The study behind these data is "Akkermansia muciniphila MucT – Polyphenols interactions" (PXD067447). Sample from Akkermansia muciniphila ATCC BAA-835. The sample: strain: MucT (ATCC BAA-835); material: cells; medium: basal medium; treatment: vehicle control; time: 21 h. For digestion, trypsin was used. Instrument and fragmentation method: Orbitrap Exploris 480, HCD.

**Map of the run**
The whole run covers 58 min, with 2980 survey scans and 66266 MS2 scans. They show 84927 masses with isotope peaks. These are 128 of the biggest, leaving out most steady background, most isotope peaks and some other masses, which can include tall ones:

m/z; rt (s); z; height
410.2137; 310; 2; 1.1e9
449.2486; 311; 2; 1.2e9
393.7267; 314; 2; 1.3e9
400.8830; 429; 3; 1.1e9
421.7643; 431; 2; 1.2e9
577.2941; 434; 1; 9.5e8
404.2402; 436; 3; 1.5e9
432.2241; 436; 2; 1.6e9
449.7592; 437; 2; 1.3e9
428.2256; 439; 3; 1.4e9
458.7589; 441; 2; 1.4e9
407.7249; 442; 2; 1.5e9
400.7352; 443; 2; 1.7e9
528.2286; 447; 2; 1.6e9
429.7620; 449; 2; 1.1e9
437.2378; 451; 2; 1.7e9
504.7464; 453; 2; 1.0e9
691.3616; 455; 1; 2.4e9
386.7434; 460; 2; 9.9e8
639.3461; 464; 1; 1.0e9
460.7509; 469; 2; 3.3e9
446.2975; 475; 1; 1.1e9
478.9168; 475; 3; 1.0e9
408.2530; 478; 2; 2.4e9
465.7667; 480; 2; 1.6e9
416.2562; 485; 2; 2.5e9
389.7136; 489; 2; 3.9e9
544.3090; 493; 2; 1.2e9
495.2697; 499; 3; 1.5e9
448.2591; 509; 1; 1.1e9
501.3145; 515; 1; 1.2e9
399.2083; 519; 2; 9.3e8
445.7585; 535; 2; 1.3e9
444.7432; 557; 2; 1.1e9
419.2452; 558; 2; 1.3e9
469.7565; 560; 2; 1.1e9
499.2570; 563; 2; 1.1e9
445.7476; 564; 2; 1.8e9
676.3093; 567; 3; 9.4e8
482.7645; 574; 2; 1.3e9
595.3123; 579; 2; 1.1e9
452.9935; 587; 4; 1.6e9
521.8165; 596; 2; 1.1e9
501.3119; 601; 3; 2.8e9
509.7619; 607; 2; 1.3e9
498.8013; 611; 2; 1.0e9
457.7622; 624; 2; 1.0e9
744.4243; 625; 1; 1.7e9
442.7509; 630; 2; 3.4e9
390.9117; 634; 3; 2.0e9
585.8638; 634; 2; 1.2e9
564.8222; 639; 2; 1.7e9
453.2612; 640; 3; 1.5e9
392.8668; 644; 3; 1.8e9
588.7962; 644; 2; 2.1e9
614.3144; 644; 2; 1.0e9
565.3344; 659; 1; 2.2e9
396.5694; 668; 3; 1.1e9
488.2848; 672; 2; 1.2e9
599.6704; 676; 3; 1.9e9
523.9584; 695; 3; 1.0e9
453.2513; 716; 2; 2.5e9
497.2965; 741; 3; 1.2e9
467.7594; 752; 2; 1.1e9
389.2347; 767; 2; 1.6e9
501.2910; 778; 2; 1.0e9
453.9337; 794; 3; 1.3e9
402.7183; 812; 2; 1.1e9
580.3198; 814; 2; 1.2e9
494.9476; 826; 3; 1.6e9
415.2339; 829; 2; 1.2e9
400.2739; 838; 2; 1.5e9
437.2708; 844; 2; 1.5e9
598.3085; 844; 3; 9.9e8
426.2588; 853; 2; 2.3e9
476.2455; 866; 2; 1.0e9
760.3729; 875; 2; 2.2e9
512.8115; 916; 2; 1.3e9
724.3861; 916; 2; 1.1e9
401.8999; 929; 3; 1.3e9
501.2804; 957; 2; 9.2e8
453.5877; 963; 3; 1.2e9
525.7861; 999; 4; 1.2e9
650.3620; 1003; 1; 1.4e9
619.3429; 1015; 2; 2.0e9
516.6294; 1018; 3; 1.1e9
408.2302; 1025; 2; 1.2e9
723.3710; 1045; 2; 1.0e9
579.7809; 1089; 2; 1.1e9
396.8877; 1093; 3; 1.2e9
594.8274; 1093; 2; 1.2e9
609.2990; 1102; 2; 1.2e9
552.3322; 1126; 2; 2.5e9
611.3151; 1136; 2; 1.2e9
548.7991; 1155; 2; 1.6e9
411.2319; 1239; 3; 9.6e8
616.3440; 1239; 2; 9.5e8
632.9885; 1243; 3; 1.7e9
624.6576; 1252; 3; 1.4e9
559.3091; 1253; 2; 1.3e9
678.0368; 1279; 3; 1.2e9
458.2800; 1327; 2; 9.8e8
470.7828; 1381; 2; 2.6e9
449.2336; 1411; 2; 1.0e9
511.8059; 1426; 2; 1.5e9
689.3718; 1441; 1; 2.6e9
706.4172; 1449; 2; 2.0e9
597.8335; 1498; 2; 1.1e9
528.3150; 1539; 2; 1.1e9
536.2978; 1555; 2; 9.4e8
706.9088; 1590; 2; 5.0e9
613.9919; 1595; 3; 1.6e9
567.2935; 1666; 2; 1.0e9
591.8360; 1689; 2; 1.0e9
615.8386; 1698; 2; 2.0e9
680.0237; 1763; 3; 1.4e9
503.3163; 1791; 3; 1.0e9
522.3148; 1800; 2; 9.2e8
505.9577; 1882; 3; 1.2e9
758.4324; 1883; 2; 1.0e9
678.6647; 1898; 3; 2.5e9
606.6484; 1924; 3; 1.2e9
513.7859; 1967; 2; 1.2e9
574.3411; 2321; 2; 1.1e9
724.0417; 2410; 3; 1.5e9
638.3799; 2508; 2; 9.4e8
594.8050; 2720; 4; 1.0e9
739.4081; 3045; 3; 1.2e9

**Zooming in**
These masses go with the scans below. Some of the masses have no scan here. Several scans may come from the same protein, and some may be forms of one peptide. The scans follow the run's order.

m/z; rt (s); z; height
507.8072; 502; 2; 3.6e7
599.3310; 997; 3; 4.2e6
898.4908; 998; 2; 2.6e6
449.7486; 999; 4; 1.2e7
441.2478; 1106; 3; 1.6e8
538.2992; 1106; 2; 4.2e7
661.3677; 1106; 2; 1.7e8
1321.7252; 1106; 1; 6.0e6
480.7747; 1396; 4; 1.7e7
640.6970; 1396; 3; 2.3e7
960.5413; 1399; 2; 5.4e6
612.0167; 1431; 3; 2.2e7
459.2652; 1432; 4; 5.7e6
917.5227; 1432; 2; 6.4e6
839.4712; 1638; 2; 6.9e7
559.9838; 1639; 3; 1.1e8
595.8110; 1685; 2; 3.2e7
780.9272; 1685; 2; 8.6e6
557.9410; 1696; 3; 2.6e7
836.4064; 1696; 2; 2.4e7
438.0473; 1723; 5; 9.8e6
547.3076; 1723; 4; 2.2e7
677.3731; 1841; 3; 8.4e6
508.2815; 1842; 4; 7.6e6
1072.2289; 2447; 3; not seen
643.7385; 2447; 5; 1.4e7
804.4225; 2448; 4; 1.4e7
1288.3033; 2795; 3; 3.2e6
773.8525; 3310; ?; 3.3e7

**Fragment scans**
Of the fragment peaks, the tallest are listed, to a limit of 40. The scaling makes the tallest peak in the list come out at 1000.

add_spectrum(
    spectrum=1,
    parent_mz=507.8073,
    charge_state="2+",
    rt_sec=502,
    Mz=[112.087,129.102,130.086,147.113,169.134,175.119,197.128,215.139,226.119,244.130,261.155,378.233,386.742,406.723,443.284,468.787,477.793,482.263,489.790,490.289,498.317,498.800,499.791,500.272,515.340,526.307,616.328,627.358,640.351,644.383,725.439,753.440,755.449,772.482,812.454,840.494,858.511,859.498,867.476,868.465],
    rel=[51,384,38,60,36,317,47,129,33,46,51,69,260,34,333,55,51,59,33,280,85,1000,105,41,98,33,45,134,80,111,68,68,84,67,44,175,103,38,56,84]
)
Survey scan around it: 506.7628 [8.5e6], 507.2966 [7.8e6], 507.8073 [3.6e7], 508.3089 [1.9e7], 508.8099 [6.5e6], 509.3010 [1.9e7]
Interpreted peaks:
175.119 y1 +R
515.340 y4 +AIR
644.383 y5 +E
772.482 y6 +K
386.742 y6++
443.284 y7++ +L
500.272 b4
840.494 b7 +AIR
498.317 y4-NH3
627.358 y5-NH3
755.449 y6-NH3
378.233 y6-NH3++
482.263 b4-H2O
215.139 a2
498.800 parent-H2O++
112.087 immonium R-NH3
First choice: ELKEAIRR (prob. 99%)
Protein: Elongation factor G (fusA, B2UMU2)

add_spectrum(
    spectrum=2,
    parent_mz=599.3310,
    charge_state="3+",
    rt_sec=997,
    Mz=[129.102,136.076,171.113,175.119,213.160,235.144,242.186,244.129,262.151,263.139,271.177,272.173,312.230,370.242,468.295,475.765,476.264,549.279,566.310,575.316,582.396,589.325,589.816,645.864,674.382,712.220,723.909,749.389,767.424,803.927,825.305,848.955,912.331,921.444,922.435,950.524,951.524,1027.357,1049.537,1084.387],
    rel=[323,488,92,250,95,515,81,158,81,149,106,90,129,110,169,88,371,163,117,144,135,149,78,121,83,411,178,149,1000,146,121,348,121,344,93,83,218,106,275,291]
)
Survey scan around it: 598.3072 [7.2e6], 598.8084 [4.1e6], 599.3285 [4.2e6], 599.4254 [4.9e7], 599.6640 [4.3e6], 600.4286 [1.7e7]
Interpreted peaks:
175.119 y1 +R
272.173 y2 +P
549.279 y4 +YN
749.389 y6 +TV
921.444 y8 +GD
1049.537 y9 +K
589.325 y10++ +K
645.864 y11++ +L
723.909 y13++ +GV
767.424 y14++ +S
848.955 y15++ +Y
263.139 b2 +VY
566.310 b11-NH3++
235.144 a2
213.160 int. VL
242.186 int. LK
244.129 int. SGV
136.076 immonium Y
First choice: VYSGVLKKGDTVYNPR (prob. 99%)
Protein: Elongation factor G (fusA, B2UMU2)

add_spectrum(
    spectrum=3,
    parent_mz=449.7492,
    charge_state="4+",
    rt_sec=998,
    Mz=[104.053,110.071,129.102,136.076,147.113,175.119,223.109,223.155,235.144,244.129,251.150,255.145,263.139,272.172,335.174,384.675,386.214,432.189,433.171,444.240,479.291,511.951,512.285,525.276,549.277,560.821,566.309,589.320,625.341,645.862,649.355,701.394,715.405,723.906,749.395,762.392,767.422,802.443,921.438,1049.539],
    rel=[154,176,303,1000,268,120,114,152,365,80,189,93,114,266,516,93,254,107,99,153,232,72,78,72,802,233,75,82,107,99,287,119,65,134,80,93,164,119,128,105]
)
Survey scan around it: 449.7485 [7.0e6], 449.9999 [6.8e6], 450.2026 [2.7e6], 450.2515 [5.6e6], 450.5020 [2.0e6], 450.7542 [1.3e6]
Same neutral mass as scan 2, in a different charge state and at about the same time. Shared peaks include scan 2's y4, y6, y8, y9, y10++, y11++, y13++ and y14++.
Interpreted peaks:
175.119 y1 +R
272.172 y2 +P
386.214 y3 +N
549.277 y4 +Y
749.395 y6 +TV
921.438 y8 +GD
1049.539 y9 +K
525.276 y9++
589.320 y10++ +K
645.862 y11++ +L
723.906 y13++ +GV
767.422 y14++ +S
511.951 y14+++
566.309 y15+++ +Y
263.139 b2 +VY
255.145 y2-NH3
235.144 a2
244.129 int. SGV
136.076 immonium Y
512.285 y14+++ iso1
First choice: VYSGVLKKGDTVYNPR (prob. 99%)
Protein: Elongation factor G (fusA, B2UMU2)

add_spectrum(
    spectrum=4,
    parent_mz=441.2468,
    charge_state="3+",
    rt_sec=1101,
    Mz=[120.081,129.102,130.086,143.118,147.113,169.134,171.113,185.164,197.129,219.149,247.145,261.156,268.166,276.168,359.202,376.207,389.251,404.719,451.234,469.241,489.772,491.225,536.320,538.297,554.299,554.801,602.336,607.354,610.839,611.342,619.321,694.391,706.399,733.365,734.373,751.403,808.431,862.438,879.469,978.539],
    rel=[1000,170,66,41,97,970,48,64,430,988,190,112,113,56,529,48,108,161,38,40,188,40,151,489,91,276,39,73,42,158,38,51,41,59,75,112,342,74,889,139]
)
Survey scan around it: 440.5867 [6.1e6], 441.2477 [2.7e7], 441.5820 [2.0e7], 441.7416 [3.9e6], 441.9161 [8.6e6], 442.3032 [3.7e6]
Interpreted peaks:
147.113 y1 +K
261.156 y2 +N
389.251 y3 +K
536.320 y4 +F
607.354 y5 +A
694.391 y6 +S
751.403 y7 +G
376.207 y7++
808.431 y8 +G
404.719 y8++
879.469 y9 +A
978.539 y10 +V
489.772 y10++
538.297 y11++ +P
359.202 y11+++
247.145 b2 +FV
129.102 y1-H2O
130.086 y1-NH3
862.438 y9-NH3
219.149 a2
143.118 int. VA-CO
169.134 int. VP-CO
171.113 int. VA
197.129 int. VP
268.166 int. PVA
276.168 int. FK
469.241 int. PVAGGS
120.081 immonium F
First choice: FVPVAGGSAFKNK (prob. 99%)
Protein: Elongation factor G (fusA, B2UMU2)

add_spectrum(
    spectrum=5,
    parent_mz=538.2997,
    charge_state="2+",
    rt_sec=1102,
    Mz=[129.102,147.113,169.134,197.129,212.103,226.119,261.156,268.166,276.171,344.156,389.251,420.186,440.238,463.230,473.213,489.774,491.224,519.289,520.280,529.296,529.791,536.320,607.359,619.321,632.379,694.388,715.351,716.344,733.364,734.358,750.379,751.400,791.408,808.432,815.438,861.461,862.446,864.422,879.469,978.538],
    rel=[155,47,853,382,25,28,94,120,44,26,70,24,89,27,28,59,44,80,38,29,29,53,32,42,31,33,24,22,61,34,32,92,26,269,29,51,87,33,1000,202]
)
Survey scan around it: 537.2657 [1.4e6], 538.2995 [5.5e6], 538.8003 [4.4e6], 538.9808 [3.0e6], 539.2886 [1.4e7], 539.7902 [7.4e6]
Compared with scan 4, the neutral mass is about 246.13 Da lighter. The two peak together, so the shorter may have broken off the longer in the ion source. Recurring here: that scan's y3, y4, y5, y6, y8, y9, y10 and y10++.
Interpreted peaks:
147.113 y1 +K
261.156 y2 +N
389.251 y3 +K
536.320 y4 +F
607.359 y5 +A
694.388 y6 +S
808.432 y8 +GG
879.469 y9 +A
440.238 y9++
978.538 y10 +V
489.774 y10++
197.129 b2 +PV
268.166 b3 +A
815.438 b9
129.102 y1-H2O
519.289 y4-NH3
791.408 y8-NH3
861.461 y9-H2O
862.446 y9-NH3
169.134 a2
529.296 parent-H2O++
529.791 parent-NH3++
276.171 int. FK
First choice: PVAGGSAFKNK (prob. 99%)
Protein: Elongation factor G (fusA, B2UMU2)

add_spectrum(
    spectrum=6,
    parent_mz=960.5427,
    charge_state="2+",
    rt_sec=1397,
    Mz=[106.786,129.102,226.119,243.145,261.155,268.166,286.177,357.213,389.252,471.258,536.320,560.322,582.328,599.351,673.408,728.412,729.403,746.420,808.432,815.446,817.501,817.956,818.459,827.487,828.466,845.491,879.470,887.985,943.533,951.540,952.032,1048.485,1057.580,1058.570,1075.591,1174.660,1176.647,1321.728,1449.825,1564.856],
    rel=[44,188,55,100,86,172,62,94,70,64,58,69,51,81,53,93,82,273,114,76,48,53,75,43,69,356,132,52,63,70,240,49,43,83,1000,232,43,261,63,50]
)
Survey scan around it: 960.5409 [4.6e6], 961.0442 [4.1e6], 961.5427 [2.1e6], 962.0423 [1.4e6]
Compared with scan 4, this peptide measures about 598.35 Da heavier. Shared peaks include scan 4's y2, y3, y4, y8 and y9. Moved by the same mass: that scan's b2 to 845.491 (b8 here).
Interpreted peaks:
261.155 y2 +NK
389.252 y3 +K
536.320 y4 +F
808.432 y8
879.470 y9 +A
1075.591 y11 +PV
1174.660 y12 +V
1321.728 y13 +F
1449.825 y14 +K
817.956 y16++ +AN
286.177 b3 +ATI
357.213 b4 +A
471.258 b5 +N
599.351 b6 +K
746.420 b7 +F
845.491 b8 +V
129.102 y1-H2O
243.145 y2-H2O
1057.580 y11-H2O
1058.570 y11-NH3
268.166 b3-H2O
582.328 b6-NH3
728.412 b7-H2O
827.487 b8-H2O
828.466 b8-NH3
951.540 parent-H2O++
952.032 parent-NH3++
818.459 y16++ iso1
First choice: ATIANKFVPVAGGSAFKNK (prob. 99%)
Protein: Elongation factor G (fusA, B2UMU2)

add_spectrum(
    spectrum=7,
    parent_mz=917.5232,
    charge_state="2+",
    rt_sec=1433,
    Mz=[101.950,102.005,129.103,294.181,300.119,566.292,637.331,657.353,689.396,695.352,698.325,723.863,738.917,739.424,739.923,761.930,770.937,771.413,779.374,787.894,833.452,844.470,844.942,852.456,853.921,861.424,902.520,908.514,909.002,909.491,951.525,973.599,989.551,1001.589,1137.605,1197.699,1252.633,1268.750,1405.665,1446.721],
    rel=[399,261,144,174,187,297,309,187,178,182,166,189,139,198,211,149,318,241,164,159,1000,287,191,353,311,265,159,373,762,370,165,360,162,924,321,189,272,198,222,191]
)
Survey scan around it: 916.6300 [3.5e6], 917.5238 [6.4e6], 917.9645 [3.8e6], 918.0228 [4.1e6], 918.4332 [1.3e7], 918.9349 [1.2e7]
Interpreted peaks:
294.181 y2 +FK
566.292 y6
637.331 y7 +A
833.452 y9 +PV
902.520 b8
1001.589 b9 +V
1268.750 b12 +PVA
770.937 b16++
844.470 b17++ +F
129.103 y1-H2O
761.930 b16-H2O++
973.599 a9
908.514 parent-H2O++
909.002 parent-NH3++
First choice: RATIANKFVPVAGGSAFK (prob. 90%)
Protein: Elongation factor G (fusA, B2UMU2)

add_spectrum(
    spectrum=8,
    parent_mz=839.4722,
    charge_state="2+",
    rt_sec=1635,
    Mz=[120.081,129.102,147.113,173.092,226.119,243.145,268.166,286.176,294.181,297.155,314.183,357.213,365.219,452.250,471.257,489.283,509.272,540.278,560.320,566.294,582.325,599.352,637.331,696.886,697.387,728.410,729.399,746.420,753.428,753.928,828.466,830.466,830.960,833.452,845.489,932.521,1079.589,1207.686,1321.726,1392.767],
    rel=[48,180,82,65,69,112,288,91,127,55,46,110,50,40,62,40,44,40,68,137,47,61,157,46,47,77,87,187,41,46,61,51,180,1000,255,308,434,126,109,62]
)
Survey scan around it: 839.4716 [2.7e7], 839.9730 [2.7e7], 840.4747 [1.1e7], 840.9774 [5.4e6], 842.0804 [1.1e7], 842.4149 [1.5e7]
Compared with scan 7, the neutral mass is about 156.10 Da lighter. The peaks in common include scan 7's y2, y6, y7 and y9. Moved by the same mass: that scan's b8 to 746.420 (b7 here), b9 to 845.489 (b8 here).
Interpreted peaks:
147.113 y1 +K
294.181 y2 +F
365.219 y3 +A
452.250 y4 +S
509.272 y5 +G
566.294 y6 +G
637.331 y7 +A
833.452 y9 +PV
932.521 y10 +V
1079.589 y11 +F
1207.686 y12 +K
1321.726 y13 +N
1392.767 y14 +A
696.886 y14++
753.428 y15++ +I
173.092 b2 +AT
286.176 b3 +I
357.213 b4 +A
471.257 b5 +N
599.352 b6 +K
746.420 b7 +F
845.489 b8 +V
129.102 y1-H2O
268.166 b3-H2O
582.325 b6-NH3
728.410 b7-H2O
729.399 b7-NH3
828.466 b8-NH3
830.466 parent-H2O++
830.960 parent-NH3++
243.145 int. NK
314.183 int. ANK
489.283 int. NKFV
120.081 immonium F
697.387 y14++ iso1
753.928 y15++ iso1
First choice: ATIANKFVPVAGGSAFK (prob. 99%)
Protein: Elongation factor G (fusA, B2UMU2)

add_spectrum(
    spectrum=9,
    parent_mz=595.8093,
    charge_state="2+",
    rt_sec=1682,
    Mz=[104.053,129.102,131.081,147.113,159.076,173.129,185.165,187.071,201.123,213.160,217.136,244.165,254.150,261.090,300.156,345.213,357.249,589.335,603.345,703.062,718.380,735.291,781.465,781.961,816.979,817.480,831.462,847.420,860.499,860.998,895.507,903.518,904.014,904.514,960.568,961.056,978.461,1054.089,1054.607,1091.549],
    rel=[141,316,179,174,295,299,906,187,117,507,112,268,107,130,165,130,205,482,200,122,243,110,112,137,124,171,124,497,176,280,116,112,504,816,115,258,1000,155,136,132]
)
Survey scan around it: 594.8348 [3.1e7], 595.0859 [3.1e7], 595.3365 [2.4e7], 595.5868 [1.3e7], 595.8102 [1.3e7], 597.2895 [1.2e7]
Interpreted peaks:
147.113 y1 +K
244.165 y2 +P
345.213 y3 +T
589.335 y5 +PF
718.380 y6 +E
847.420 y7 +E
978.461 y8 +M
1091.549 y9 +L
213.160 b2 +VL
129.102 y1-H2O
185.165 a2
261.090 int. ME
104.053 immonium M
First choice: VLMEEPFTPK (prob. 99%)
Protein: Elongation factor G (fusA, B2UMU2)

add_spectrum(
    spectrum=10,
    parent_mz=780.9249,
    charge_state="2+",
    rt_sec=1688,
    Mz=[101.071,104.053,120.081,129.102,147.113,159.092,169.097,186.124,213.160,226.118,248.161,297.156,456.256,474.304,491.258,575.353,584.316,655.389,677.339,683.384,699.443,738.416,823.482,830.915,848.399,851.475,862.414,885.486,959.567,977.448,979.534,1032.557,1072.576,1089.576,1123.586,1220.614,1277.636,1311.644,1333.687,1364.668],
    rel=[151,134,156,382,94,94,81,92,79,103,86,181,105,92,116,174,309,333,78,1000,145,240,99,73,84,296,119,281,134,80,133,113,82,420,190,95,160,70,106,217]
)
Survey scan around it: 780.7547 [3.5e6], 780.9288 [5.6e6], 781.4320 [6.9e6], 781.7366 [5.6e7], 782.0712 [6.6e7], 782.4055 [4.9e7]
Relative to scan 9, this peptide measures about 370.23 Da heavier. The peaks in common include scan 9's b2 and y1. Moved by the same mass: that scan's y5 to 959.567 (y8 here).
Interpreted peaks:
147.113 y1 +K
959.567 y8
213.160 b2 +VL
129.102 y1-H2O
104.053 immonium M
120.081 immonium F
First choice: VLMEEPFTPKELK (prob. 90%)
Protein: Elongation factor G (fusA, B2UMU2)
Another precursor seems to contribute: LRADQVPAQSGMGFFYTGAAKK (3+, m/z 781.74): b4 456.256, y5 474.304, y6 575.353, b5 584.316, b6 683.384, y7 738.416, b8 851.475, y8 885.486, b9 979.534, y9 1032.557, y10 1089.576, b11 1123.586, y11 1220.614, y12 1277.636, b13 1311.644, y13 1364.668

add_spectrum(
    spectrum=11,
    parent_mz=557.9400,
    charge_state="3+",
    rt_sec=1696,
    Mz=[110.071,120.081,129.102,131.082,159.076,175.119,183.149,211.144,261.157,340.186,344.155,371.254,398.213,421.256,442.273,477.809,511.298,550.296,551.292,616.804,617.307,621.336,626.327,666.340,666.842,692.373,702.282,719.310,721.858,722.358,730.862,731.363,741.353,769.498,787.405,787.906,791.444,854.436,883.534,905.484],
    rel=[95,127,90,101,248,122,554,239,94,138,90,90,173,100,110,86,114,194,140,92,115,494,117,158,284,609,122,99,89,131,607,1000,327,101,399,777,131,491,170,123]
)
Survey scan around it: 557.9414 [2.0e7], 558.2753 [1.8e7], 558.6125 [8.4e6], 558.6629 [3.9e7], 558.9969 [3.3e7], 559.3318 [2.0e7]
Interpreted peaks:
261.157 y2 +NK
131.082 y2++
398.213 y3 +H
511.298 y4 +I
626.327 y5 +D
741.353 y6 +D
854.436 y7 +L
721.858 y12++
159.076 b2 +TG
344.155 b4 +AN
719.310 b7 +FNN
129.102 y1-H2O
702.282 b7-NH3
110.071 immonium H
120.081 immonium F
722.358 y12++ iso1
First choice: TGANFNNVLDDIHNK (prob. 99%)
Protein: Elongation factor G (fusA, B2UMU2)
Another precursor seems to contribute: KKGVLSGVNVAAEVFR (3+, m/z 558.66): y1 175.119, y3 421.256, y4 550.296, y5 621.336, y6 692.373, b8 769.498, y7 791.444, b9 883.534, y8 905.484

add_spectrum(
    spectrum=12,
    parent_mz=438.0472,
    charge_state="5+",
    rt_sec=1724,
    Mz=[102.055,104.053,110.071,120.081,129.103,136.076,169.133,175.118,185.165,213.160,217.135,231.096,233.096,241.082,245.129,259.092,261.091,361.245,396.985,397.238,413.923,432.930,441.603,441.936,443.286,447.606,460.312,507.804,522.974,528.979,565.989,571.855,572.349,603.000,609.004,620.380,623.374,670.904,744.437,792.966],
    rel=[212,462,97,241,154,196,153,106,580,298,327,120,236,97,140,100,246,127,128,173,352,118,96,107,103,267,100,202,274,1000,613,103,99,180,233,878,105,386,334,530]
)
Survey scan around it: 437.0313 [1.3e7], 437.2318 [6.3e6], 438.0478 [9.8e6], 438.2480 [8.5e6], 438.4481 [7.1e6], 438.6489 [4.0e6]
Interpreted peaks:
175.118 y1 +R
443.286 y7++
507.804 y8++ +E
571.855 y9++ +K
620.380 y10++ +P
413.923 y10+++
670.904 y11++ +T
447.606 y11+++
744.437 y12++ +F
792.966 y13++ +P
528.979 y13+++
213.160 b2 +VL
185.165 a2
217.135 int. PF-CO
231.096 int. EE-CO
233.096 int. ME-CO
241.082 int. EE-H2O
245.129 int. PF
259.092 int. EE
261.091 int. ME
102.055 immonium E
104.053 immonium M
120.081 immonium F
First choice: VLMEEPFTPKELKEAIRR (prob. 99%)
Protein: Elongation factor G (fusA, B2UMU2)

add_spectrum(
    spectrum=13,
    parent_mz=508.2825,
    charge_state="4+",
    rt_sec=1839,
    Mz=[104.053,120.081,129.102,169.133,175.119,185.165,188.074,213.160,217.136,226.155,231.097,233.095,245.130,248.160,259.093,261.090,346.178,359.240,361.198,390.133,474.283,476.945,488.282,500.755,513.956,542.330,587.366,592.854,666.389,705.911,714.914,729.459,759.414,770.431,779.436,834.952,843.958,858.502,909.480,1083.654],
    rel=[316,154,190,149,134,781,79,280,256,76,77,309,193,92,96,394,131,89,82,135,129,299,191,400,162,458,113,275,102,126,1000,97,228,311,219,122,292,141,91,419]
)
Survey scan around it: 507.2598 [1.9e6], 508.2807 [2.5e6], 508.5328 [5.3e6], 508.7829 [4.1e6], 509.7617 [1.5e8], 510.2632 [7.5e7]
Compared with scan 12, this peptide measures about 156.10 Da lighter. Shared peaks include scan 12's b2 and y1. Moved by the same mass, divided by the ion's charge: scan 12's y10++ to 542.330 (y9++ here), y11++ to 592.854 (y10++ here), y12++ to 666.389 (y11++ here), y13++ to 714.914 (y12++ here), y13+++ to 476.945 (y12+++ here).
Interpreted peaks:
175.119 y1 +R
359.240 y3 +AI
488.282 y4 +E
729.459 y6 +LK
858.502 y7 +E
1083.654 y9 +PK
542.330 y9++
592.854 y10++ +T
666.389 y11++ +F
714.914 y12++ +P
476.945 y12+++
779.436 y13++ +E
843.958 y14++ +E
909.480 y15++ +M
213.160 b2 +VL
705.911 y12-H2O++
770.431 y13-H2O++
834.952 y14-H2O++
185.165 a2
217.136 int. LM-CO
226.155 int. PK
231.097 int. EE-CO
233.095 int. ME-CO
245.130 int. LM
259.093 int. EE
261.090 int. ME
346.178 int. PFT
390.133 int. MEE
104.053 immonium M
120.081 immonium F
First choice: VLMEEPFTPKELKEAIR (prob. 99%)
Protein: Elongation factor G (fusA, B2UMU2)

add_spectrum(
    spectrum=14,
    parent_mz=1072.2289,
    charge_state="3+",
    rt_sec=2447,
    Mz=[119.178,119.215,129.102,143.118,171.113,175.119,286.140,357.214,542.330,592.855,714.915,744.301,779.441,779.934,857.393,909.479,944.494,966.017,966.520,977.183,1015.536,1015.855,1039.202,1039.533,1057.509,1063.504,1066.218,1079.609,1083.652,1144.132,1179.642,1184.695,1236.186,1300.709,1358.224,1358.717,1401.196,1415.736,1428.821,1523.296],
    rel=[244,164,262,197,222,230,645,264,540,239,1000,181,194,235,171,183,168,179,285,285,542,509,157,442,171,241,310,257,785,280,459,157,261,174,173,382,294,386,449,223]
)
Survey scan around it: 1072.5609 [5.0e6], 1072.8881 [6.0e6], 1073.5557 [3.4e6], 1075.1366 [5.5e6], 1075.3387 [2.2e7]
Relative to scan 13, the neutral mass is about 1184.56 Da heavier. Shared peaks include that scan's y1, y9, y9++, y10++, y12++, y13++ and y15++.
Interpreted peaks:
175.119 y1 +R
1083.652 y9
542.330 y9++
1184.695 y10 +T
592.855 y10++
1428.821 y12 +PF
714.915 y12++
779.441 y13++ +E
909.479 y15++ +ME
966.017 y16++ +L
1079.609 y18++ +KV
1144.132 y19++ +E
1179.642 y20++ +A
1236.186 y21++ +L
1300.709 y22++ +E
1358.224 y23++ +D
1415.736 y24++ +D
977.183 y25+++ +V
1039.202 y27+++ +AD
171.113 b2 +VA
286.140 b3 +D
744.301 b7
857.393 b8 +L
1057.509 b19-H2O++
143.118 a2
1066.218 parent-H2O+++
357.214 int. EKV
966.520 y16++ iso1
1039.533 y27+++ iso1
1358.717 y23++ iso1
First choice: VADVDDELAEKVLMEEPFTPKELKEAIR (prob. 99%)
Protein: Elongation factor G (fusA, B2UMU2)

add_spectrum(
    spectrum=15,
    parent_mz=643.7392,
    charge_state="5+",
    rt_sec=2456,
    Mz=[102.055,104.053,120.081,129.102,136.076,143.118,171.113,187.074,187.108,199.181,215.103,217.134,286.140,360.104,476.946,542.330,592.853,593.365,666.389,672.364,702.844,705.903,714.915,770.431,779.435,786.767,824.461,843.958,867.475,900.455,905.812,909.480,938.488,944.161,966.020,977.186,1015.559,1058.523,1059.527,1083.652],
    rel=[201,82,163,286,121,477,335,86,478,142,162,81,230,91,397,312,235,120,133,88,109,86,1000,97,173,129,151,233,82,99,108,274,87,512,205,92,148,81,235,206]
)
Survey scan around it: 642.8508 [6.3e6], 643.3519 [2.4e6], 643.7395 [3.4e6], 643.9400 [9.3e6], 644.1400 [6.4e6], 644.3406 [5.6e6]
The same neutral mass as scan 14, in a different charge state and at about the same time. The peaks in common include that scan's y9, y9++, y10++, y12++, y13++, y15++, y16++ and y25+++.
Interpreted peaks:
1083.652 y9
542.330 y9++
592.853 y10++ +T
666.389 y11++ +F
714.915 y12++ +P
476.946 y12+++
779.435 y13++ +E
843.958 y14++ +E
909.480 y15++ +M
966.020 y16++ +L
1015.559 y17++ +V
786.767 y20+++ +AEK
824.461 y21+++ +L
867.475 y22+++ +E
905.812 y23+++ +D
944.161 y24+++ +D
977.186 y25+++ +V
171.113 b2 +VA
286.140 b3 +D
705.903 y12-H2O++
770.431 y13-H2O++
143.118 a2
187.108 int. DV-CO
215.103 int. DV
360.104 int. DDE
102.055 immonium E
104.053 immonium M
120.081 immonium F
First choice: VADVDDELAEKVLMEEPFTPKELKEAIR (prob. 99%)
Protein: Elongation factor G (fusA, B2UMU2)

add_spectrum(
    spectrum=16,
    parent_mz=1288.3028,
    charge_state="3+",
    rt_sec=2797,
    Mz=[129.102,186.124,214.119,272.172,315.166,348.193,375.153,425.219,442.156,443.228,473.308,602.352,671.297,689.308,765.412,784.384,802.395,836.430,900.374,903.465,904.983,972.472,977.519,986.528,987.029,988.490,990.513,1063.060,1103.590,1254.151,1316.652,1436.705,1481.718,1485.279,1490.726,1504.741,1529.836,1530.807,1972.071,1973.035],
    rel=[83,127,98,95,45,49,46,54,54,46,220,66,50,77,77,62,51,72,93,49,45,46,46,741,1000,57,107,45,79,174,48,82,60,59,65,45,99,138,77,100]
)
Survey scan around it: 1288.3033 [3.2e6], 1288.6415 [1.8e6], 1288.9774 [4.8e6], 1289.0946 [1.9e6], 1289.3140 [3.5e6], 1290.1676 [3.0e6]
Interpreted peaks:
473.308 y4
602.352 y5 +E
1529.836 y14
765.412 y14++
986.528 y18++
214.119 b2 +NV
315.166 b3 +T
689.308 b7
802.395 b8 +I
129.102 y1-H2O
977.519 y18-H2O++
671.297 b7-H2O
784.384 b8-H2O
972.472 b10-H2O
186.124 a2
375.153 int. TTGD
442.156 int. PDND
443.228 int. PPTF
987.029 y18++ iso1
First choice: NVTTGDTITSPDNDICLEPPTFPETVISMAVEPKTK with an M+2 precursor (prob. 50%); or NVTTGDTITSPDN[Deamidated]DICLEPPTFPETVISMAVEPKTK with an M+1 precursor (prob. 40%)
Either deamidation, or the instrument picked a heavier isotope.
Protein: Elongation factor G (fusA, B2UMU2)

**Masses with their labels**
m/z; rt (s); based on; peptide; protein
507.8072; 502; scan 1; ELKEAIRR; fusA
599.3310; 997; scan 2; VYSGVLKKGDTVYNPR; fusA
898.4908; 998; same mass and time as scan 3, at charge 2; VYSGVLKKGDTVYNPR; fusA
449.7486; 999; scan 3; VYSGVLKKGDTVYNPR; fusA
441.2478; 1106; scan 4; FVPVAGGSAFKNK; fusA
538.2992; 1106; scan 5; PVAGGSAFKNK; fusA
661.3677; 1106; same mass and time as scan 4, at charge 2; FVPVAGGSAFKNK; fusA
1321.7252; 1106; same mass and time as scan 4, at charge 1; FVPVAGGSAFKNK; fusA
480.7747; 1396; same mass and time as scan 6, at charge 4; ATIANKFVPVAGGSAFKNK; fusA
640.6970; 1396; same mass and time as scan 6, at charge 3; ATIANKFVPVAGGSAFKNK; fusA
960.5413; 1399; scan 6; ATIANKFVPVAGGSAFKNK; fusA
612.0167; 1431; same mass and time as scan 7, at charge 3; RATIANKFVPVAGGSAFK; fusA
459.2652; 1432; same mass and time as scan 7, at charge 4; RATIANKFVPVAGGSAFK; fusA
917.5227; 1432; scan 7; RATIANKFVPVAGGSAFK; fusA
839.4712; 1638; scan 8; ATIANKFVPVAGGSAFK; fusA
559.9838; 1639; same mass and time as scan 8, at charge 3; ATIANKFVPVAGGSAFK; fusA
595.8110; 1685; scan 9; VLMEEPFTPK; fusA
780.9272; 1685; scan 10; VLMEEPFTPKELK; fusA
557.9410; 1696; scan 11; TGANFNNVLDDIHNK; fusA
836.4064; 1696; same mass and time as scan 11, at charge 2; TGANFNNVLDDIHNK; fusA
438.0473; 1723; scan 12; VLMEEPFTPKELKEAIRR; fusA
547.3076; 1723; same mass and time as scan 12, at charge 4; VLMEEPFTPKELKEAIRR; fusA
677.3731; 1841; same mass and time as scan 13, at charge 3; VLMEEPFTPKELKEAIR; fusA
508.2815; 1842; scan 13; VLMEEPFTPKELKEAIR; fusA
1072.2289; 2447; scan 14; VADVDDELAEKVLMEEPFTPKELKEAIR; fusA
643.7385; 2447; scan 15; VADVDDELAEKVLMEEPFTPKELKEAIR; fusA
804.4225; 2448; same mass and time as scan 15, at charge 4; VADVDDELAEKVLMEEPFTPKELKEAIR; fusA
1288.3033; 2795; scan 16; NVTTGDTITSPDNDICLEPPTFPETVISMAVEPKTK with an M+2 precursor (uncertain); fusA
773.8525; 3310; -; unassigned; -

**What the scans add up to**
- Scans 1, 2, 3, 4, 5, 6, 7, 8, 9, 10, 11, 12, 13, 14, 15 and 16: 14 peptides of Elongation factor G (fusA, B2UMU2). These scans cover residues 161-175, 241-288, 353-368 and 405-440 of its 715 residues.